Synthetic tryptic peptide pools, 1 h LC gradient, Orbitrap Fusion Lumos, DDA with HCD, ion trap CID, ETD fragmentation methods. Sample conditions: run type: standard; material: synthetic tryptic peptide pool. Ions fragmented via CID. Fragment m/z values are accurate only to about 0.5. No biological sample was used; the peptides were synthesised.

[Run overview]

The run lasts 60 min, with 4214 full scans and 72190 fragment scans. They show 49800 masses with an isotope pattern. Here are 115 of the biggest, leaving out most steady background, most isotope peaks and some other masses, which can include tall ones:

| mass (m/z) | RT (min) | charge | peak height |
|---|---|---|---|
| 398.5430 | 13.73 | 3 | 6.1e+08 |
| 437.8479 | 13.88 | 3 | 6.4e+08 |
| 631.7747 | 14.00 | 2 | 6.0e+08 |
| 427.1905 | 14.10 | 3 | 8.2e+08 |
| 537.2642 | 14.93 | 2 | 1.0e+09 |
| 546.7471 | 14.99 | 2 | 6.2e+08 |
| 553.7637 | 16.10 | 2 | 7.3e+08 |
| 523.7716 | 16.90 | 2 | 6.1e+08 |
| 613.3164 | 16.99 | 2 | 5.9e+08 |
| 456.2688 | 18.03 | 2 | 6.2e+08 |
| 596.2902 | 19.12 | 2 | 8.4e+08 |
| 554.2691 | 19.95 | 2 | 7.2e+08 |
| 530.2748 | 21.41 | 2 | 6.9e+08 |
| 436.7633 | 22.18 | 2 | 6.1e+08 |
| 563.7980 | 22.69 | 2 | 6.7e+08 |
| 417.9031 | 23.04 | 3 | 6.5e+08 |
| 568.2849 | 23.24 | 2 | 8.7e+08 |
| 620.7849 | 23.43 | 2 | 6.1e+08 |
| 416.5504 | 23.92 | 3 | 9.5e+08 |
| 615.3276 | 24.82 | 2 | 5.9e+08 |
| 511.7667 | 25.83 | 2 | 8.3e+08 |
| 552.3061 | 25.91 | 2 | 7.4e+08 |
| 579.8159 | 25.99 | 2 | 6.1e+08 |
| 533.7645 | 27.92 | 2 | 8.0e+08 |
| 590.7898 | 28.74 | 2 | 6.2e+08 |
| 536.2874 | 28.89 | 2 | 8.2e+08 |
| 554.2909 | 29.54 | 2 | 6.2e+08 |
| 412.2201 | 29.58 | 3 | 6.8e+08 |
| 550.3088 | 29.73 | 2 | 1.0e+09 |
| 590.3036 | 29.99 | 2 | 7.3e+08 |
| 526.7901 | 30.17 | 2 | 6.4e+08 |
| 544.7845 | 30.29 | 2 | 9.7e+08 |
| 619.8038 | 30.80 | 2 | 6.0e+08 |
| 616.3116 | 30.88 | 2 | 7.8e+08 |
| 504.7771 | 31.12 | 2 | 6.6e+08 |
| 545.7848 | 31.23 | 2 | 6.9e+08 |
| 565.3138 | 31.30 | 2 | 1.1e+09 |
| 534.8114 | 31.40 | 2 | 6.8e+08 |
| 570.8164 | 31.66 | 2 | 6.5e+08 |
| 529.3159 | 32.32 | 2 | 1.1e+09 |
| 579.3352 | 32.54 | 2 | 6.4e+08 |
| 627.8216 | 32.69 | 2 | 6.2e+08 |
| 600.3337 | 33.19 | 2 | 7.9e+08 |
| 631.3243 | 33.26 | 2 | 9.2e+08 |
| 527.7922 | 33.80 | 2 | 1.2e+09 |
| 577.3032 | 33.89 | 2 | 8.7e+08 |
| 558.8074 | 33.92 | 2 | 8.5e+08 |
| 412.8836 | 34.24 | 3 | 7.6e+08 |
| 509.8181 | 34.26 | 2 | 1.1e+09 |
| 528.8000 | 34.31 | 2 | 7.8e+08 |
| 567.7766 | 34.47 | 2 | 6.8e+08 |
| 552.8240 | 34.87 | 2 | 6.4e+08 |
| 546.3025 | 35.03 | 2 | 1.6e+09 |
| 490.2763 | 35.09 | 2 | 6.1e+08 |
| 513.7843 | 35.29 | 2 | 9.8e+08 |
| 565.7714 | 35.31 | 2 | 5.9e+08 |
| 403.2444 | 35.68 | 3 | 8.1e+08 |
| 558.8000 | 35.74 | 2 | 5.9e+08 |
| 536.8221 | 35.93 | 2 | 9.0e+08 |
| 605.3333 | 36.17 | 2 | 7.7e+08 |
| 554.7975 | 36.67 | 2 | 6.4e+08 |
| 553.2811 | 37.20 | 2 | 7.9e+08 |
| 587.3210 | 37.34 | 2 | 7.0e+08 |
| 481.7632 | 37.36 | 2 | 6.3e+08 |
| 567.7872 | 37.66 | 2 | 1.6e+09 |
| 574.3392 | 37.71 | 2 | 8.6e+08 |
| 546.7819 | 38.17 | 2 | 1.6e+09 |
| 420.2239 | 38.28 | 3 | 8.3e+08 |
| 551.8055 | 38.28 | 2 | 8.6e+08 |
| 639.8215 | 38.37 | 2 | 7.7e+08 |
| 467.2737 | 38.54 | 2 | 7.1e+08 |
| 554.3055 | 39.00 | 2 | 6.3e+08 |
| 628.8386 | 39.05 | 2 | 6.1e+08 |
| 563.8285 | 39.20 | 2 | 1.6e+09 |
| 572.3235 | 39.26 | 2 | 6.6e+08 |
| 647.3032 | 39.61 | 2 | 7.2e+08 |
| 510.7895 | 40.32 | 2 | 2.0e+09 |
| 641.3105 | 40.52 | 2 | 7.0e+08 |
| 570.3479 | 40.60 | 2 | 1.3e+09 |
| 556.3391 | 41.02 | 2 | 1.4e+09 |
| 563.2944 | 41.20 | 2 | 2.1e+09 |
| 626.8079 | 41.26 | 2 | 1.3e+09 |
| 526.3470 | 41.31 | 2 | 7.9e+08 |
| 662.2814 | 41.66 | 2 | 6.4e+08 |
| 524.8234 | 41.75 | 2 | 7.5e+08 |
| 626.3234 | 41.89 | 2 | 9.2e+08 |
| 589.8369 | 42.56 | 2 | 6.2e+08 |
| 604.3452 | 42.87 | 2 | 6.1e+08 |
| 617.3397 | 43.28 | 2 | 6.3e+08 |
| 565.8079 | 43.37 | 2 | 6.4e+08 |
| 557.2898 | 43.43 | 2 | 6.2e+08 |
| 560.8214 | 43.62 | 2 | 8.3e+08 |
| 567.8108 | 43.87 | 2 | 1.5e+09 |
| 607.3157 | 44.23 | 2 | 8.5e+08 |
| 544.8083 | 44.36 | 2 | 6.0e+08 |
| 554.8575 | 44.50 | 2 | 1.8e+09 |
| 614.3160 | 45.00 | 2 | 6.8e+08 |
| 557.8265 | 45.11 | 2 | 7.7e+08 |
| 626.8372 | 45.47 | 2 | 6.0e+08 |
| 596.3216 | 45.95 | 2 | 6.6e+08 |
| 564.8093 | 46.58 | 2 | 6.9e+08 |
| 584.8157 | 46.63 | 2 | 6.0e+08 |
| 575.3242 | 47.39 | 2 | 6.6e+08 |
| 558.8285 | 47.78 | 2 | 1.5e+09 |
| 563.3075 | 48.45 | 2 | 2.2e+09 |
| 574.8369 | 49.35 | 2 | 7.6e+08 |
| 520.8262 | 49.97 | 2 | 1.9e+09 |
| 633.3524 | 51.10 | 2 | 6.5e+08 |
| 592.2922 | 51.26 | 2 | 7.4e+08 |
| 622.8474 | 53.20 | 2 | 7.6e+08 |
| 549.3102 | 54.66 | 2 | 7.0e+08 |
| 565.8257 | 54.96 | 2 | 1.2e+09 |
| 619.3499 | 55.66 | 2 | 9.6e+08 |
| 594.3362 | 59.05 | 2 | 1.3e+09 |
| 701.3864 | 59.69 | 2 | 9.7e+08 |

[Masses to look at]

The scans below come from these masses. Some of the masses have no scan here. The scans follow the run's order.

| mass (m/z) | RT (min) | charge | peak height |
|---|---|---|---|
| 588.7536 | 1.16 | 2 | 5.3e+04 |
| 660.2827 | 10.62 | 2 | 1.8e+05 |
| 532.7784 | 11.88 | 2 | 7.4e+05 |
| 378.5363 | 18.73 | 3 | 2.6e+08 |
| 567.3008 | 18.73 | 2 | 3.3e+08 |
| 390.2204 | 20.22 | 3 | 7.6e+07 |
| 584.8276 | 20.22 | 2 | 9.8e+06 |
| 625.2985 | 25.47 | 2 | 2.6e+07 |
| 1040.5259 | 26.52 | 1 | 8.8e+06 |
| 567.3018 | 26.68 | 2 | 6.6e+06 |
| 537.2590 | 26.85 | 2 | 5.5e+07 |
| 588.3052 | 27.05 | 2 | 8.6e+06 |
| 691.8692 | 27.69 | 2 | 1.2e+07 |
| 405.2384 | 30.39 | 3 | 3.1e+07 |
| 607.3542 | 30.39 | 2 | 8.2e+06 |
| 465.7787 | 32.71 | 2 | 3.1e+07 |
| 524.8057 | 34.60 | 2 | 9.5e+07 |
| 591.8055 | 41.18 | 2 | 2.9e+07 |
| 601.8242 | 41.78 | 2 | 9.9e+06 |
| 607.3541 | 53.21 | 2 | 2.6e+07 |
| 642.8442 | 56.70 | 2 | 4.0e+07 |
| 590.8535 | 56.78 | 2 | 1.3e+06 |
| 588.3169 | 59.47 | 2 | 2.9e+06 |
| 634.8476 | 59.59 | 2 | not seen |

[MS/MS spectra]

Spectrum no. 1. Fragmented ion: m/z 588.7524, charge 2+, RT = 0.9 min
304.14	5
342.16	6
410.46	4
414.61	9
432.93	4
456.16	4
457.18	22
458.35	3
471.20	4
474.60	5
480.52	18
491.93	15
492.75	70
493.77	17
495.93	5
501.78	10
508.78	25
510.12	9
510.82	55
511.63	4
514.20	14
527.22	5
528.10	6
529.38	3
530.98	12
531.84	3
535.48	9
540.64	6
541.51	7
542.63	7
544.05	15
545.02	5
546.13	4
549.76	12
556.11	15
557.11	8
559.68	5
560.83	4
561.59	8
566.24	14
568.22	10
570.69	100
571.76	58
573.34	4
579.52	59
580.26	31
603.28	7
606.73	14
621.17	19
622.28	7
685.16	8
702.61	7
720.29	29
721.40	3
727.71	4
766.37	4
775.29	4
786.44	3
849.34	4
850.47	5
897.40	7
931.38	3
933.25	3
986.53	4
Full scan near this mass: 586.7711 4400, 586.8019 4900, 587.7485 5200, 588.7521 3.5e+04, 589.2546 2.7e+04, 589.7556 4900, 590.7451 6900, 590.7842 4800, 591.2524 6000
Ions assigned:
y5 621.17
y6 720.29
y7 849.34
b4 457.18
b5 556.11
b6 685.16
a5 528.10
precursor-H2O++ 579.52
b4 13C 458.35
y5 13C 622.28
y6 13C 721.40
Rank 1: DPDEVETESR
How sure: very high, 99%
Could also be: nothing close

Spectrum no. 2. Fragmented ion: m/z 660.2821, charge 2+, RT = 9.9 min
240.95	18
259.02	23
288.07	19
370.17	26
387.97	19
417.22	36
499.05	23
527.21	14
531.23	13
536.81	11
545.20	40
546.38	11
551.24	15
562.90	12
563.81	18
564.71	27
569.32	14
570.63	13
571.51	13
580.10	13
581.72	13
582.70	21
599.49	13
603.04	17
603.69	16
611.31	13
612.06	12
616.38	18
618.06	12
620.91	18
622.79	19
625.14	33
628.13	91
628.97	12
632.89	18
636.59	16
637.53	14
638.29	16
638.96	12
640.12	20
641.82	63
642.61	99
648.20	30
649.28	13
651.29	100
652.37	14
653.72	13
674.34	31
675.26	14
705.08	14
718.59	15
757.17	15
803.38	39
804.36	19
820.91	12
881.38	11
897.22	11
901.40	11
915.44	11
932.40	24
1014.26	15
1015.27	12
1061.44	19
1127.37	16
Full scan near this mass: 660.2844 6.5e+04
Ions assigned:
y2 288.07
y3 417.22
y4 545.20
y5 674.34
y6 803.38
y7 932.40
y8 1061.44
y8++ 531.23
b2 259.02
b3 387.97
y4-H2O 527.21
b2-H2O 240.95
b3-H2O 370.17
b4-H2O 499.05
b5-H2O 628.13
b6-H2O 757.17
b8-H2O 1014.26
b9-H2O 1127.37
precursor-H2O++ 651.29
y4 13C 546.38
b5-H2O 13C 628.97
y5 13C 675.26
y6 13C 804.36
Rank 1: EEEEEEQELR
How sure: very high, 99%
Could also be: nothing close

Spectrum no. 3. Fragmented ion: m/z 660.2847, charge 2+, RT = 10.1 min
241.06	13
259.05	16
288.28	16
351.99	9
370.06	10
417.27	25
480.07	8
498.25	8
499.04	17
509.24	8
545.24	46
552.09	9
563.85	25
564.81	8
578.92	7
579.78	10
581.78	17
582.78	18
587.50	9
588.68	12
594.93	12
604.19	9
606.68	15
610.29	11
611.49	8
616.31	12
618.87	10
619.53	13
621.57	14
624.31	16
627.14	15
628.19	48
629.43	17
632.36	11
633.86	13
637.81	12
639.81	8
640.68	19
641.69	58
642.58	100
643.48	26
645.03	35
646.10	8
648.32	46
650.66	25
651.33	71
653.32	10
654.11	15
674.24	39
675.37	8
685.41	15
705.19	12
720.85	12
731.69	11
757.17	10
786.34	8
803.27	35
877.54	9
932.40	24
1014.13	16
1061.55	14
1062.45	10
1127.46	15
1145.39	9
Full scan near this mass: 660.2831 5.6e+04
The same precursor as scan 2 and at about the same time. Recurring here: that scan's b2, y2, y3, y4, y5, y6, y7 and y8.
Ions assigned:
y2 288.28
y3 417.27
y4 545.24
y5 674.24
y6 803.27
y7 932.40
y8 1061.55
b2 259.05
b9 1145.39
y6-NH3 786.34
b2-H2O 241.06
b3-H2O 370.06
b4-H2O 499.04
b5-H2O 628.19
b6-H2O 757.17
b9-H2O 1127.46
precursor-H2O++ 651.33
y5 13C 675.37
y8 13C 1062.45
Rank 1: EEEEEEQELR
How sure: very high, 99%
Could also be: nothing close

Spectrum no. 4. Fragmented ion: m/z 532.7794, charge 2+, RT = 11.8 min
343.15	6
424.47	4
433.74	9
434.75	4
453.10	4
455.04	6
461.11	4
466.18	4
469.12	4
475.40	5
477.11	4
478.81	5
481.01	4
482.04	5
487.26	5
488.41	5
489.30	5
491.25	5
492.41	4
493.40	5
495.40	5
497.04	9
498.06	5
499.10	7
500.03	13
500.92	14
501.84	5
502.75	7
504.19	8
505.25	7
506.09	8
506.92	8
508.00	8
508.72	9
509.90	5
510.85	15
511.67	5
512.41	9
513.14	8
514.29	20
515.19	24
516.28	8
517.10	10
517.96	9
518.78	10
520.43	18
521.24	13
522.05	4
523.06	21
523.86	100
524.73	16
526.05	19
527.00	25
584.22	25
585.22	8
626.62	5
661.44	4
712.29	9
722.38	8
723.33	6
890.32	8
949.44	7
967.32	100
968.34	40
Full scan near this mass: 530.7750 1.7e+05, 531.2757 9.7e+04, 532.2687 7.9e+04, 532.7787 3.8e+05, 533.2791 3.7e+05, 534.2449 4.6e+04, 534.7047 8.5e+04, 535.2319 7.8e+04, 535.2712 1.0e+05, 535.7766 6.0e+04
Ions assigned: none made
Rank 1: unassigned

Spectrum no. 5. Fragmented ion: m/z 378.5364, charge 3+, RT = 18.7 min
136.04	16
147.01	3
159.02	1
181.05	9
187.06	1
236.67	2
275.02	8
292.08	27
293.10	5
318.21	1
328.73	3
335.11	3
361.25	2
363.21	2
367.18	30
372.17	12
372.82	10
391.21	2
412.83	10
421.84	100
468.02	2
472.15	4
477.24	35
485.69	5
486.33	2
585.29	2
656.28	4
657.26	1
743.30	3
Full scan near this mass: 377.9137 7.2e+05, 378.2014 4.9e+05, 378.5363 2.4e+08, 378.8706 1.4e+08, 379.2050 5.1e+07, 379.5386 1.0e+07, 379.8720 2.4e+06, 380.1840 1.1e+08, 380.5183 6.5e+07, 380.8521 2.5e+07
Ions assigned:
y1 147.01
y3 335.11
y4 472.15
y5 585.29
y6 656.28
y6++ 328.73
y7 743.30
y7++ 372.17
y8++ 421.84
b2 292.08
y8-H2O++ 412.83
y9-NH3++ or y9-H2O++ 477.24
immonium Y 136.04
y6 13C 657.26
Rank 1: YQVSALHTSK
How sure: very high, 99%
Could also be: nothing close

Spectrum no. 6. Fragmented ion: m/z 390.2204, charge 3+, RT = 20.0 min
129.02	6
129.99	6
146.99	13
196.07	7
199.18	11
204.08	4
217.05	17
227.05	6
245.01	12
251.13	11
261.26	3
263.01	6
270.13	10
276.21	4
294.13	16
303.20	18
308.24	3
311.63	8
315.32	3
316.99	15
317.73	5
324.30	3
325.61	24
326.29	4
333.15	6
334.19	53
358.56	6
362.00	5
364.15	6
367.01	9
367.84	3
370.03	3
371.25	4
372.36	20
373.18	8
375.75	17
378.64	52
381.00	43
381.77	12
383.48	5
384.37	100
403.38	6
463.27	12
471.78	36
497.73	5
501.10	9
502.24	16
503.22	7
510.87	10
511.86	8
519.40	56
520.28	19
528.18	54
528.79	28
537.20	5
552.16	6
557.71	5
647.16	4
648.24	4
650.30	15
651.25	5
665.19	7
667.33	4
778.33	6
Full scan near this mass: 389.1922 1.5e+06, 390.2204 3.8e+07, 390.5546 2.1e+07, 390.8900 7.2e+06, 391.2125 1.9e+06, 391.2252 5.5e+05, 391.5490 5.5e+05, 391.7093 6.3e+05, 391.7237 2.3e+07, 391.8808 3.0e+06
Ions assigned:
y1 146.99
y2 294.13
y4 519.40
y5 647.16
y5++ 324.30
y7++ 403.38
y8++ 471.78
y9++ 528.18
b2 227.05
b3 364.15
b6 650.30
b6++ 325.61
b7 778.33
y1-H2O 129.02
y4-NH3 502.24
a2 199.18
precursor-H2O+++ 384.37
y4-NH3 13C 503.22
y4 13C 520.28
b6 13C 651.25
Rank 1: IIHTGQQPFK
How sure: very high, 99%
Could also be: nothing close

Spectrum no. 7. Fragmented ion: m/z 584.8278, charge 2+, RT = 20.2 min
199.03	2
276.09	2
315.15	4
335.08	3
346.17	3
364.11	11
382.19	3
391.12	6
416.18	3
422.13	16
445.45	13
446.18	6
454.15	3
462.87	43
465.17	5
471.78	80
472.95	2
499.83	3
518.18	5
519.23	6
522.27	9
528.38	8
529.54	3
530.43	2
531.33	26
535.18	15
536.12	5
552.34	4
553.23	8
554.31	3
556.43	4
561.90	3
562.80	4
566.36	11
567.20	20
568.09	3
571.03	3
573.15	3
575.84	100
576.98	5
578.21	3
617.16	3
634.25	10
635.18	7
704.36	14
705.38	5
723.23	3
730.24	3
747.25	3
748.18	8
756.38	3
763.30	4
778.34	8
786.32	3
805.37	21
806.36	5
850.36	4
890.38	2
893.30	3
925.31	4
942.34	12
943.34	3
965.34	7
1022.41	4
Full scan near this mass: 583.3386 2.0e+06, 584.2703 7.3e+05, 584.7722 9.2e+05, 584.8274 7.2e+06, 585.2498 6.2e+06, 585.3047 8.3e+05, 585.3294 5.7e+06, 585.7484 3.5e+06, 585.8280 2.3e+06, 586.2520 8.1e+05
Same neutral mass as scan 6, at another charge and at about the same time. The peaks in common include that scan's b3, b7, y4, y8++ and y9++.
Ions assigned:
y3 391.12
y4 519.23
y6 704.36
y7 805.37
y8 942.34
y8++ 471.78
y9++ 528.38
b3 364.11
b4 465.17
b5 522.27
b7 778.34
b9 1022.41
y2-H2O 276.09
y8-H2O++ 462.87
b3-H2O 346.17
a2 199.03
precursor-H2O++ 575.84
y6 13C 705.38
y7 13C 806.36
y8 13C 943.34
Rank 1: IIHTGQQPFK
How sure: very high, 99%
Could also be: nothing close

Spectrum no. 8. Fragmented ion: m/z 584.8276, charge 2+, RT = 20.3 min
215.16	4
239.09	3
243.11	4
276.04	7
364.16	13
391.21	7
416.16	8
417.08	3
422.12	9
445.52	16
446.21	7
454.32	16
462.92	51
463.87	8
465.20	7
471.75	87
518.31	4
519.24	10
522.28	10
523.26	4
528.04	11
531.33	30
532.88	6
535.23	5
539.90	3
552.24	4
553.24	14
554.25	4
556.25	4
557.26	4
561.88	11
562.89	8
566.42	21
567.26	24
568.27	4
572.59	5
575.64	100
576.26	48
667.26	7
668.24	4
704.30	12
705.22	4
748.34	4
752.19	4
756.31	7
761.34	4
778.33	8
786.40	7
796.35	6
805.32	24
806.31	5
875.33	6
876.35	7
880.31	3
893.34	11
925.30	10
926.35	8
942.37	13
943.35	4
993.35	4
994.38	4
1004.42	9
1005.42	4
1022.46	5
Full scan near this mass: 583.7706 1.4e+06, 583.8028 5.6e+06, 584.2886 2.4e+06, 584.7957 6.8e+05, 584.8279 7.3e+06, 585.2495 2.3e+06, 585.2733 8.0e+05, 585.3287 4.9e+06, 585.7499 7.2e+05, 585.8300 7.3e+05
Same precursor as scan 7 and at about the same time. Shared peaks include scan 7's b7, b9, y3, y4, y6, y7, y8 and y8++.
Ions assigned:
y3 391.21
y4 519.24
y6 704.30
y7 805.32
y8 942.37
y8++ 471.75
b3 364.16
b4 465.20
b5 522.28
b7 778.33
b8 875.33
b9 1022.46
y2-H2O 276.04
y8-NH3 925.30
y8-H2O++ 462.92
b7-NH3 761.34
b9-H2O 1004.42
precursor-H2O++ 575.64
b5 13C 523.26
y6 13C 705.22
y7 13C 806.31
y8 13C 943.35
Rank 1: IIHTGQQPFK
How sure: very high, 99%
Could also be: nothing close

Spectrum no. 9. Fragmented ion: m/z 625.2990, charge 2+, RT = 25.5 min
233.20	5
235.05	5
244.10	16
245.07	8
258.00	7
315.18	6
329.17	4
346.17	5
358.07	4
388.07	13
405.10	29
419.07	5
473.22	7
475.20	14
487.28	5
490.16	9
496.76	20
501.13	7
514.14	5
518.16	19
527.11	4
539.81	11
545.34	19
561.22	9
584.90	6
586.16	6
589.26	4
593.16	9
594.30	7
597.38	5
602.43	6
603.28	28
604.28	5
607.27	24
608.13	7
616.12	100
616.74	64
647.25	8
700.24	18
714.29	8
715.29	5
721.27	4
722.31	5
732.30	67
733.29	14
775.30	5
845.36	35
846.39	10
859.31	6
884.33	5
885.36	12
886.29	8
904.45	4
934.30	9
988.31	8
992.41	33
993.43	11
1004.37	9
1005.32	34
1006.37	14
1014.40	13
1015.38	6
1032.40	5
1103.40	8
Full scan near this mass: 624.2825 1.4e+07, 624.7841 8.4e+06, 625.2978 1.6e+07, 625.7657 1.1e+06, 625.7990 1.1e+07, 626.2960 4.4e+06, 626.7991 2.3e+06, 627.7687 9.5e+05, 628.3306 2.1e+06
Ions assigned:
y3 346.17
y4 475.20
y5 603.28
y6 732.30
y7 845.36
y8 992.41
y8++ 496.76
y9++ 545.34
b2 258.00
b3 405.10
b4 518.16
b5 647.25
b6 775.30
b7 904.45
b8 1032.40
b9 1103.40
y3-NH3 329.17
y5-NH3 586.16
y6-H2O 714.29
b8-H2O 1014.40
a4 490.16
a8 1004.37
precursor-H2O++ 616.12
y5 13C 604.28
y6 13C 733.29
y7 13C 846.39
y8 13C 993.43
Rank 1: C(cam)PFLEQEQAK
How sure: very high, 99%
Could also be: nothing close

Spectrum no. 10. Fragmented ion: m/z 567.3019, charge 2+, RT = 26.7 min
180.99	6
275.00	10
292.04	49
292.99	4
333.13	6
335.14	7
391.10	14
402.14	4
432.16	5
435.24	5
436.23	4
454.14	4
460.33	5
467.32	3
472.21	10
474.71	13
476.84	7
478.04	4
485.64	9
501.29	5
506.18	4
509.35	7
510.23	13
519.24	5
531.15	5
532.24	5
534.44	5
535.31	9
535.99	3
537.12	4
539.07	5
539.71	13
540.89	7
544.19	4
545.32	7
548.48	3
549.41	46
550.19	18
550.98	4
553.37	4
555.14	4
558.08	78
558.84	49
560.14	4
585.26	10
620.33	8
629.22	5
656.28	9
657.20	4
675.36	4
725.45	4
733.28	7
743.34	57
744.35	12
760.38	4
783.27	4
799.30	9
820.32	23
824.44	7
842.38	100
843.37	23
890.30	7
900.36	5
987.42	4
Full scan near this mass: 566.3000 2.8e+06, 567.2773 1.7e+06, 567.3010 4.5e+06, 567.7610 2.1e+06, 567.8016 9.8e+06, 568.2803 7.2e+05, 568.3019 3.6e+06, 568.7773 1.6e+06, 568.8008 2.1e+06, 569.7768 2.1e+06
The same neutral mass as scan 5, in a different charge state, but 8 min later. Recurring here: scan 5's b2, y3, y4, y5, y6 and y7.
Ions assigned:
y3 335.14
y4 472.21
y5 585.26
y6 656.28
y7 743.34
y8 842.38
b2 292.04
b3 391.10
b7 799.30
b8 900.36
b9 987.42
y4-H2O 454.14
y8-H2O 824.44
b2-NH3 275.00
b5-H2O 531.15
precursor-H2O++ 558.08
y6 13C 657.20
y7 13C 744.35
y8 13C 843.37
Rank 1: YQVSALHTSK
How sure: very high, 99%
Could also be: nothing close

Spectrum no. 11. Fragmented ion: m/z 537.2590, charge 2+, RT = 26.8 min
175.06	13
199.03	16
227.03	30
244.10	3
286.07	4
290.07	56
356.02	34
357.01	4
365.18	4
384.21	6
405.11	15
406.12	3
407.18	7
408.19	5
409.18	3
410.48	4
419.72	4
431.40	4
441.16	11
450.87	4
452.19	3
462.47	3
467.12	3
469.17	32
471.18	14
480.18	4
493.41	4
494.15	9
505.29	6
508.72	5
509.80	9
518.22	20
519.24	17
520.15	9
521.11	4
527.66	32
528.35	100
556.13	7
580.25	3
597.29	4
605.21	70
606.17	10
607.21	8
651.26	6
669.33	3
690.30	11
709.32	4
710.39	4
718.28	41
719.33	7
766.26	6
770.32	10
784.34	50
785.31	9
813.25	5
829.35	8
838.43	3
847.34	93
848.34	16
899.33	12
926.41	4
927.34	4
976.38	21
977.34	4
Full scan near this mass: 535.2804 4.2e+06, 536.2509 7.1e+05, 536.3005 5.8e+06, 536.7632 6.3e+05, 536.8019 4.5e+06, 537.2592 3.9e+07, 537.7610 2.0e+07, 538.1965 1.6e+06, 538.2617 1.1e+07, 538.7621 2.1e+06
Ions assigned:
y1 175.06
y2 290.07
y3 405.11
y4 518.22
y5 605.21
y6 718.28
y7 847.34
y8 976.38
b2 227.03
b3 356.02
b4 469.17
b5 556.13
b6 669.33
b7 784.34
b8 899.33
y7-H2O 829.35
b6-H2O 651.26
b7-H2O 766.26
a2 199.03
a4 441.16
precursor-H2O++ 528.35
b3 13C 357.01
y3 13C 406.12
y5 13C 606.17
y6 13C 719.33
b7 13C 785.31
y7 13C 848.34
y8 13C 977.34
Rank 1: PEELSLDDR
How sure: very high, 99%
Could also be: nothing close

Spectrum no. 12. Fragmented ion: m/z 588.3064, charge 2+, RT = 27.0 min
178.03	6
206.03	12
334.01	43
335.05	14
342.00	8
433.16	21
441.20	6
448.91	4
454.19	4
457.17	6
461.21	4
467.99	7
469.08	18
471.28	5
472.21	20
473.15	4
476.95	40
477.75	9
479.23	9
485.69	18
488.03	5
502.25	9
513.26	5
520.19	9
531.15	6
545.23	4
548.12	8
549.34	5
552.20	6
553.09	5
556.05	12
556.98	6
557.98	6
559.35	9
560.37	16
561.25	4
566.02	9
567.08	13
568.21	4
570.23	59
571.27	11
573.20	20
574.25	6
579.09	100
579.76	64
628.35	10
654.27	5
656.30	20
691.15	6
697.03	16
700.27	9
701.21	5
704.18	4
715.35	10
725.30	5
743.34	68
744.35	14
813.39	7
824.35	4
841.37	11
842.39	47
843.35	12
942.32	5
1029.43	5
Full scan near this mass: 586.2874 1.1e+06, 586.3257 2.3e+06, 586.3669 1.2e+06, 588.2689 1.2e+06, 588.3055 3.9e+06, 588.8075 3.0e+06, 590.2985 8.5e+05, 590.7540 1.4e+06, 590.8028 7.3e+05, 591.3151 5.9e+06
Relative to scan 10, this peptide measures about 42.01 Da heavier. The peaks in common include scan 10's y4, y6, y7 and y8. Moved by the same mass: scan 10's b2 to 334.01, b3 to 433.16, b7 to 841.37, b8 to 942.32, b9 to 1029.43.
Ions assigned:
y4 472.21
y6 656.30
y7 743.34
y8 842.39
y9++ 485.69
b1 206.03
b2 334.01
b3 433.16
b4 520.19
b6 704.18
b7 841.37
b8 942.32
b9 1029.43
y4-H2O 454.19
y7-H2O 725.30
y9-H2O++ 476.95
b4-H2O 502.25
b5-H2O 573.20
a1 178.03
a7 813.39
precursor-H2O++ 579.09
y4 13C 473.15
y7 13C 744.35
y8 13C 843.35
Rank 1: (ac)-YQVSALHTSK
How sure: high, 85%
Could also be: nothing close

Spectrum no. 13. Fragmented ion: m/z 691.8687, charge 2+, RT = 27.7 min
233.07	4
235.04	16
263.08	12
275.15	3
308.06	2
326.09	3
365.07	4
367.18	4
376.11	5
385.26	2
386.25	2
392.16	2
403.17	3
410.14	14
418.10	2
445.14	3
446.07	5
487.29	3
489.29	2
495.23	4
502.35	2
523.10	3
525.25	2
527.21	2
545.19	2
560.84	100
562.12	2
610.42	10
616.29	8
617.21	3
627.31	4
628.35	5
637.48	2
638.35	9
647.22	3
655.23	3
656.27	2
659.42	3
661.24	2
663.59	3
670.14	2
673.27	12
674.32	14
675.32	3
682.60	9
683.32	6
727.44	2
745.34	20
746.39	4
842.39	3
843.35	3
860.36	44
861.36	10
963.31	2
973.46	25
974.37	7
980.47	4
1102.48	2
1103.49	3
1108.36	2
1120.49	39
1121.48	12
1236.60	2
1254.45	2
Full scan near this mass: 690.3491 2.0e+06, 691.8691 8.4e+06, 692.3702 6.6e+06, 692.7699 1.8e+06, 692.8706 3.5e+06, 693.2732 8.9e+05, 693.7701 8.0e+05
Ions assigned: none made
Rank 1: no confident match

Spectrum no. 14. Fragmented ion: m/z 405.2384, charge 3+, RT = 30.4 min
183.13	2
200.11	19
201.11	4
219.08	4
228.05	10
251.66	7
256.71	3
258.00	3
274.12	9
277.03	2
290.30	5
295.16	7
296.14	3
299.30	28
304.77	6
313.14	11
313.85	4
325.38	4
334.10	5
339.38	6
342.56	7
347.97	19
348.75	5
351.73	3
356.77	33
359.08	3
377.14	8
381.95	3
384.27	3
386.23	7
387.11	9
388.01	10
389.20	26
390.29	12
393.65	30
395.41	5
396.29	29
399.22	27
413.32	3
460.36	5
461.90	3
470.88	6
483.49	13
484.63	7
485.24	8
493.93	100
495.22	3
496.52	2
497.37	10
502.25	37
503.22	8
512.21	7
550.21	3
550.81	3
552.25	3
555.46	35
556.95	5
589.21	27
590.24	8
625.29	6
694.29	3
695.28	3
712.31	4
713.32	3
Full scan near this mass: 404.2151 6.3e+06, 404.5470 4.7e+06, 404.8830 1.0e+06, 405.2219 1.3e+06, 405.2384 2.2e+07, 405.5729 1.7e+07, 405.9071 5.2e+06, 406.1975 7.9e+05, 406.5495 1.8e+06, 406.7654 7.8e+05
Ions assigned:
y2 274.12
y3 389.20
y4 502.25
y5 589.21
y5++ 295.16
y6++ 351.73
y8++ 493.93
b2 228.05
b3 384.27
b4 512.21
b5 625.29
b5++ 313.14
b6 712.31
b6++ 356.77
b4-NH3 495.22
a2 200.11
precursor-H2O+++ 399.22
y4 13C 503.22
y5 13C 590.24
Rank 1: NIRQLSLDVR
How sure: very high, 99%
Could also be: nothing close

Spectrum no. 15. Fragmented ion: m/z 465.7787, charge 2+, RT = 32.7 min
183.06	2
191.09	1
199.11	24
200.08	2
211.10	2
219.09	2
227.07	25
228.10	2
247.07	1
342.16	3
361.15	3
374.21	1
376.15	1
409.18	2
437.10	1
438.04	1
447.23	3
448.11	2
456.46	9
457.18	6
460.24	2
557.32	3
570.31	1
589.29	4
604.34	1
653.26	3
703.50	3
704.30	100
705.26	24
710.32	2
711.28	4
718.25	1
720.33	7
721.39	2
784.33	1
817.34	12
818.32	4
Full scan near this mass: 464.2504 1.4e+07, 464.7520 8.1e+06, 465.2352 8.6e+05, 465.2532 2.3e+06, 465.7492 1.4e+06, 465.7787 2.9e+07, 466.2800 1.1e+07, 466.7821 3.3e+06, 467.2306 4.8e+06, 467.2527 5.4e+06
Ions assigned:
y3 361.15
y5 589.29
y6 704.30
y7 817.34
b2 227.07
b3 342.16
b7 784.33
b6-H2O 653.26
a2 199.11
precursor-H2O++ 456.46
y6 13C 705.26
y7 13C 818.32
Rank 1: ILDEVTLK
How sure: very high, 99%
Could also be: nothing close

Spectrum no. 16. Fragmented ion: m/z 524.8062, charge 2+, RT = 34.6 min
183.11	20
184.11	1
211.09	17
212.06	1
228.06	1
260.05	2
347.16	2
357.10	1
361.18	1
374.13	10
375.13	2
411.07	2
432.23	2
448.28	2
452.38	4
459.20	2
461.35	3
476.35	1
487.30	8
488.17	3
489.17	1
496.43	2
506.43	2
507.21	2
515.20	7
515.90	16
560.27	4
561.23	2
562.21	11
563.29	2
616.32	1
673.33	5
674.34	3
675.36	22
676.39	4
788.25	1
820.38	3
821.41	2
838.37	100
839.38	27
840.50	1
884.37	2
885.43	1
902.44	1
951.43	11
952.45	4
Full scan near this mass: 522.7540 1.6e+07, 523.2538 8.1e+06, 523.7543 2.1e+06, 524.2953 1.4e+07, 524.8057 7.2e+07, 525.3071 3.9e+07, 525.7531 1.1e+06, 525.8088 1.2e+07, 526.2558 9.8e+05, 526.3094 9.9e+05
Ions assigned:
y3 347.16
y4 448.28
y5 562.21
y6 675.36
y7 838.37
y8 951.43
b2 211.09
b3 374.13
b4 487.30
b8 902.44
y7-H2O 820.38
a2 183.11
a4 459.20
precursor-H2O++ 515.90
b3 13C 375.13
b4 13C 488.17
y5 13C 563.29
y6 13C 676.39
y7 13C 839.38
y8 13C 952.45
Rank 1: PLYLNTSLK
How sure: very high, 99%
Could also be: nothing close

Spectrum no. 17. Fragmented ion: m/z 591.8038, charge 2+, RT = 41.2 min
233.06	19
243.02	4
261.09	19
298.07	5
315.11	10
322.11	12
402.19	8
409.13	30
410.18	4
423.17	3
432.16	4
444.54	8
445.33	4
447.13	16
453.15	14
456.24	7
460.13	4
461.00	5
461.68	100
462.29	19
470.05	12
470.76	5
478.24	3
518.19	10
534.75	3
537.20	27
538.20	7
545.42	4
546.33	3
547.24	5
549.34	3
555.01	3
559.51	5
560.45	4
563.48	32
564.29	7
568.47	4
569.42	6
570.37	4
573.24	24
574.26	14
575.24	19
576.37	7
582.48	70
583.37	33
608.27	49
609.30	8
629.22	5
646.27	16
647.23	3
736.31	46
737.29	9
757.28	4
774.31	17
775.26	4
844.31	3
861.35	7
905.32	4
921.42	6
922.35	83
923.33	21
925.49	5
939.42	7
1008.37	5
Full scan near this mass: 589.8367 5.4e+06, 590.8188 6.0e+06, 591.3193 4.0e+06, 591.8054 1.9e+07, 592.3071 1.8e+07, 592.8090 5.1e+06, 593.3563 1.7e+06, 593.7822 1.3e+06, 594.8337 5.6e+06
Ions assigned:
y2 322.11
y3 409.13
y4 537.20
y5 608.27
y6 736.31
y7 922.35
y7++ 461.68
y8++ 518.19
b2 261.09
b3 447.13
b4 575.24
b5 646.27
b6 774.31
b7 861.35
b8 1008.37
y7-NH3 905.32
b2-H2O 243.02
b5-NH3 629.22
b6-NH3 757.28
b7-NH3 844.31
a2 233.06
a4 547.24
precursor-H2O++ 582.48
y3 13C 410.18
y4 13C 538.20
b4 13C 576.37
y5 13C 609.30
b5 13C 647.23
y6 13C 737.29
b6 13C 775.26
y7 13C 923.33
Rank 1: FLWQAQSFR
How sure: very high, 99%
Could also be: nothing close

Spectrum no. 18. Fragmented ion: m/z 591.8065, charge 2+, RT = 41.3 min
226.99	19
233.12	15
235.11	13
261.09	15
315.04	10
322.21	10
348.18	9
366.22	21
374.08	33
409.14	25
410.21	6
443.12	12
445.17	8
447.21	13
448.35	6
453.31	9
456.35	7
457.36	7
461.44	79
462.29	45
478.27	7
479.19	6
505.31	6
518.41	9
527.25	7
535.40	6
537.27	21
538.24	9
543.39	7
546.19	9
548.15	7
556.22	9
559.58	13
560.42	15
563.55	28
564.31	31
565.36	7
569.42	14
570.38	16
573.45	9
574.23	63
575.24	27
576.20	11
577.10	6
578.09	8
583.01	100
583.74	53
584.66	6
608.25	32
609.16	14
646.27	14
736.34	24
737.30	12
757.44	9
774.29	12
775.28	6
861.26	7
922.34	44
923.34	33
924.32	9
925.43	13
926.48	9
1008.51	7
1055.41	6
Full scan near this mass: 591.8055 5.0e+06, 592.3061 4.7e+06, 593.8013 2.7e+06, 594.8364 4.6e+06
Same precursor as scan 17 and at about the same time. Recurring here: that scan's b8, y2, y3, y4, y5, y6, y7 and y8++.
Ions assigned:
y2 322.21
y3 409.14
y4 537.27
y5 608.25
y6 736.34
y7 922.34
y8++ 518.41
b2 261.09
b3 447.21
b5 646.27
b6 774.29
b7 861.26
b8 1008.51
a2 233.12
precursor-H2O++ 583.01
precursor-NH3++ 583.74
y3 13C 410.21
y4 13C 538.24
y5 13C 609.16
y6 13C 737.30
b6 13C 775.28
y7 13C 923.34
Rank 1: FLWQAQSFR
How sure: very high, 99%
Could also be: nothing close

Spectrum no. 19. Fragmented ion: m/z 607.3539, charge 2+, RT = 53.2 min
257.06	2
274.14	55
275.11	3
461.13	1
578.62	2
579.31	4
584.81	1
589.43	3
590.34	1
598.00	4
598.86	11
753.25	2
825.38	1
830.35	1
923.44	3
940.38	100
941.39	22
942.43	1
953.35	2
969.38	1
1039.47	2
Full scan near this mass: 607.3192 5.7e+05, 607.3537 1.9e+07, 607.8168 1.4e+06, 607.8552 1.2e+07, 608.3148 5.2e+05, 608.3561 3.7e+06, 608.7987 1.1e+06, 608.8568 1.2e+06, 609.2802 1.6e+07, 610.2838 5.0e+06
Ions assigned:
y2 274.14
y5 589.43
b7 825.38
b8 940.38
b9 1039.47
y2-NH3 257.06
b8-NH3 923.44
y5 13C 590.34
b8 13C 941.39
Rank 1: NIRQLSLDVR
How sure: very high, 99%
Could also be: nothing close

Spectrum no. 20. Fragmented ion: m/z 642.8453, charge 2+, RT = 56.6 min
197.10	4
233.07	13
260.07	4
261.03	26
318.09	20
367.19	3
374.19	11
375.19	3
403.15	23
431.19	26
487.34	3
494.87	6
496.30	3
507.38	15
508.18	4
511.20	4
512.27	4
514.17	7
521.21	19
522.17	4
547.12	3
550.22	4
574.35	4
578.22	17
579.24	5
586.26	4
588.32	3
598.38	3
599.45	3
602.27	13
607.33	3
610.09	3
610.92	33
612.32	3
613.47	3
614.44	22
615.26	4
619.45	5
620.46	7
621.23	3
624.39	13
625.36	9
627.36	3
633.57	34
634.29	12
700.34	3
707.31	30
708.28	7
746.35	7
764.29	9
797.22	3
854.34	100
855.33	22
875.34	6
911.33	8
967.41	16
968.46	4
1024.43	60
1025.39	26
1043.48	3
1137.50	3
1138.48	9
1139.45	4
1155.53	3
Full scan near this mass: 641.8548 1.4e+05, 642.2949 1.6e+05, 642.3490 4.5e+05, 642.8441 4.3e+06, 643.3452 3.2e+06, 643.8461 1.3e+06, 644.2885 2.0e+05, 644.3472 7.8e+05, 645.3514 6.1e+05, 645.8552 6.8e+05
Ions assigned:
y2 260.07
y3 374.19
y4 521.21
y5 707.31
y6 854.34
y7 967.41
y8 1024.43
y9 1137.50
b2 261.03
b3 318.09
b4 431.19
b5 578.22
b6 764.29
b7 911.33
b9 1138.48
b6-H2O 746.35
a2 233.07
a4 403.15
a5 550.22
precursor-H2O++ 633.57
y3 13C 375.19
y4 13C 522.17
b5 13C 579.24
y5 13C 708.28
y6 13C 855.33
y7 13C 968.46
b9 13C 1139.45
Rank 1: M(ox)LGIFWFNIK
How sure: very high, 99%
Could also be: nothing close

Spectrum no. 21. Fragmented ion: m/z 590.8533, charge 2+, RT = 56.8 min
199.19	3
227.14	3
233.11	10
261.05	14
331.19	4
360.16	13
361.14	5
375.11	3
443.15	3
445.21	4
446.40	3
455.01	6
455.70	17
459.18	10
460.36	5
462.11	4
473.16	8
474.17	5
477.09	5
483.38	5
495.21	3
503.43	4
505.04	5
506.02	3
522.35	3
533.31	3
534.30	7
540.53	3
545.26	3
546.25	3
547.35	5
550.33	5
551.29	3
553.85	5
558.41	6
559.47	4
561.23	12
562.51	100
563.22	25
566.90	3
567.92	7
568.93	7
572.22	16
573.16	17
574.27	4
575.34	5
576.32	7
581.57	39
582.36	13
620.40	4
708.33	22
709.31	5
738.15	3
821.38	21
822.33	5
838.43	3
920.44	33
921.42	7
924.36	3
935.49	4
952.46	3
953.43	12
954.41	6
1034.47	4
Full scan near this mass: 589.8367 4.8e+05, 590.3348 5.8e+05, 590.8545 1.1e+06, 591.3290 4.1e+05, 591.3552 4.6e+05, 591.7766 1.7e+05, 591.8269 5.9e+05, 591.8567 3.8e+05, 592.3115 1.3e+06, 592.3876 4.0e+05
Ions assigned:
y3 361.14
y4 474.17
y5 561.23
y6 708.33
y7 821.38
y8 920.44
b2 261.05
b3 360.16
b4 473.16
b5 620.40
b8 935.49
b9 1034.47
a2 233.11
a4 445.21
precursor-H2O++ 581.57
y6 13C 709.31
y7 13C 822.33
y8 13C 921.42
Rank 1: FLVLFSLDVK
How sure: very high, 99%
Could also be: nothing close

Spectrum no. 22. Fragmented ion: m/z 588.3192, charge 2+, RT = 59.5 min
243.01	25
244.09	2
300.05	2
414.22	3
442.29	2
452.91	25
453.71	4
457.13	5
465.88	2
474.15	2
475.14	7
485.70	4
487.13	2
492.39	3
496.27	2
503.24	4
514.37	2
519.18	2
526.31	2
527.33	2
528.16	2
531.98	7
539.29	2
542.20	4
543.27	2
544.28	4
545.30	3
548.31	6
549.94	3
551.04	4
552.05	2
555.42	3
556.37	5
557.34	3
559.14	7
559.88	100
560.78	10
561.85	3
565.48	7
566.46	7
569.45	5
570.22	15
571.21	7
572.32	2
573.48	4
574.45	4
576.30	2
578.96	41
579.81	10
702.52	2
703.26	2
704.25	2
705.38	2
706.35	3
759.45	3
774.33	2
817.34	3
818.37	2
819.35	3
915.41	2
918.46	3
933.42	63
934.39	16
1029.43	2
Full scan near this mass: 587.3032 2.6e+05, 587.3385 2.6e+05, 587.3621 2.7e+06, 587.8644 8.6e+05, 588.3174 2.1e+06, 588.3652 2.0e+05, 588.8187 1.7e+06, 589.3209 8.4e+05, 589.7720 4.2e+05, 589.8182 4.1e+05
Ions assigned: none made
Rank 1: no reliable match

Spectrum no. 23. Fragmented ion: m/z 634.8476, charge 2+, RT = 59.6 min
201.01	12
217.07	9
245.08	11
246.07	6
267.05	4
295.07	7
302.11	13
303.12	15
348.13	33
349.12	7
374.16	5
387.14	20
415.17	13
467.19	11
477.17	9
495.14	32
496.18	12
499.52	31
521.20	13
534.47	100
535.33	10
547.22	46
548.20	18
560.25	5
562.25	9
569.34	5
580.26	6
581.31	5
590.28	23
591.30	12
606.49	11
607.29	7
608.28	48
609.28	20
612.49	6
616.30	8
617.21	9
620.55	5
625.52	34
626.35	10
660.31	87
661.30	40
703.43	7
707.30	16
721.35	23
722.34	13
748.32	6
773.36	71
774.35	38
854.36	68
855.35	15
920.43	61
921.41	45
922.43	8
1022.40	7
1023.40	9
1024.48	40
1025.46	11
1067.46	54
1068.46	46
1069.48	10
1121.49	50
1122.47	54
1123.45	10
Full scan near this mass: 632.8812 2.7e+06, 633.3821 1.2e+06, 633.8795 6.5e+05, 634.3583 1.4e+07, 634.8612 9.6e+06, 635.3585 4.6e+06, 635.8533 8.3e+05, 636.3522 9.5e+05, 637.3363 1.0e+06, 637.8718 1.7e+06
Compared with scan 20, the neutral mass is about 16.00 Da lighter. The peaks in common include that scan's y3, y4, y5, y6 and y8. Shifted by that mass: that scan's b2 to 245.08, b3 to 302.11, b4 to 415.17, b5 to 562.25, b6 to 748.32.
Ions assigned:
y3 374.16
y4 521.20
y5 707.30
y6 854.36
y8 1024.48
y9++ 569.34
b2 245.08
b3 302.11
b4 415.17
b5 562.25
b6 748.32
b9 1122.47
a2 217.07
a4 387.14
precursor-H2O++ 625.52
y6 13C 855.35
y8 13C 1025.46
b9 13C 1123.45
Rank 1: MLGIFWFNIK
How sure: very high, 99%
Could also be: nothing close

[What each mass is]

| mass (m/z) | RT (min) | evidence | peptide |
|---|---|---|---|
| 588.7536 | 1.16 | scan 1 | DPDEVETESR |
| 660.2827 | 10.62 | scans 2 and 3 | EEEEEEQELR |
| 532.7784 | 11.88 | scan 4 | unknown |
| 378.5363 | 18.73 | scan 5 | YQVSALHTSK |
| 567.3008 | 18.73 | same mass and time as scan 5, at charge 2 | YQVSALHTSK |
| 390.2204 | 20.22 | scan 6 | IIHTGQQPFK |
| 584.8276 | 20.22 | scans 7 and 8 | IIHTGQQPFK |
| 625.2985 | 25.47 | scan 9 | C(cam)PFLEQEQAK |
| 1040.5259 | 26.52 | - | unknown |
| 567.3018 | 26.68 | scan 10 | YQVSALHTSK |
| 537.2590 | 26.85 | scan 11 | PEELSLDDR |
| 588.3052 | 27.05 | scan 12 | (ac)-YQVSALHTSK |
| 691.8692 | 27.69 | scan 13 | unknown |
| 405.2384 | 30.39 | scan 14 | NIRQLSLDVR |
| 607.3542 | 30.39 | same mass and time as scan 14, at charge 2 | NIRQLSLDVR |
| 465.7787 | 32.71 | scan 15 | ILDEVTLK |
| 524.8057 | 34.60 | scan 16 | PLYLNTSLK |
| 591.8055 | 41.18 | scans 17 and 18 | FLWQAQSFR |
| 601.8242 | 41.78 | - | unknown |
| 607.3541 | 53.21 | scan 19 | NIRQLSLDVR |
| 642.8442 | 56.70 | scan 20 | M(ox)LGIFWFNIK |
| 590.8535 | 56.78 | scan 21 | FLVLFSLDVK |
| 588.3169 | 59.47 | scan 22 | unknown |
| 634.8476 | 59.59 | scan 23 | MLGIFWFNIK |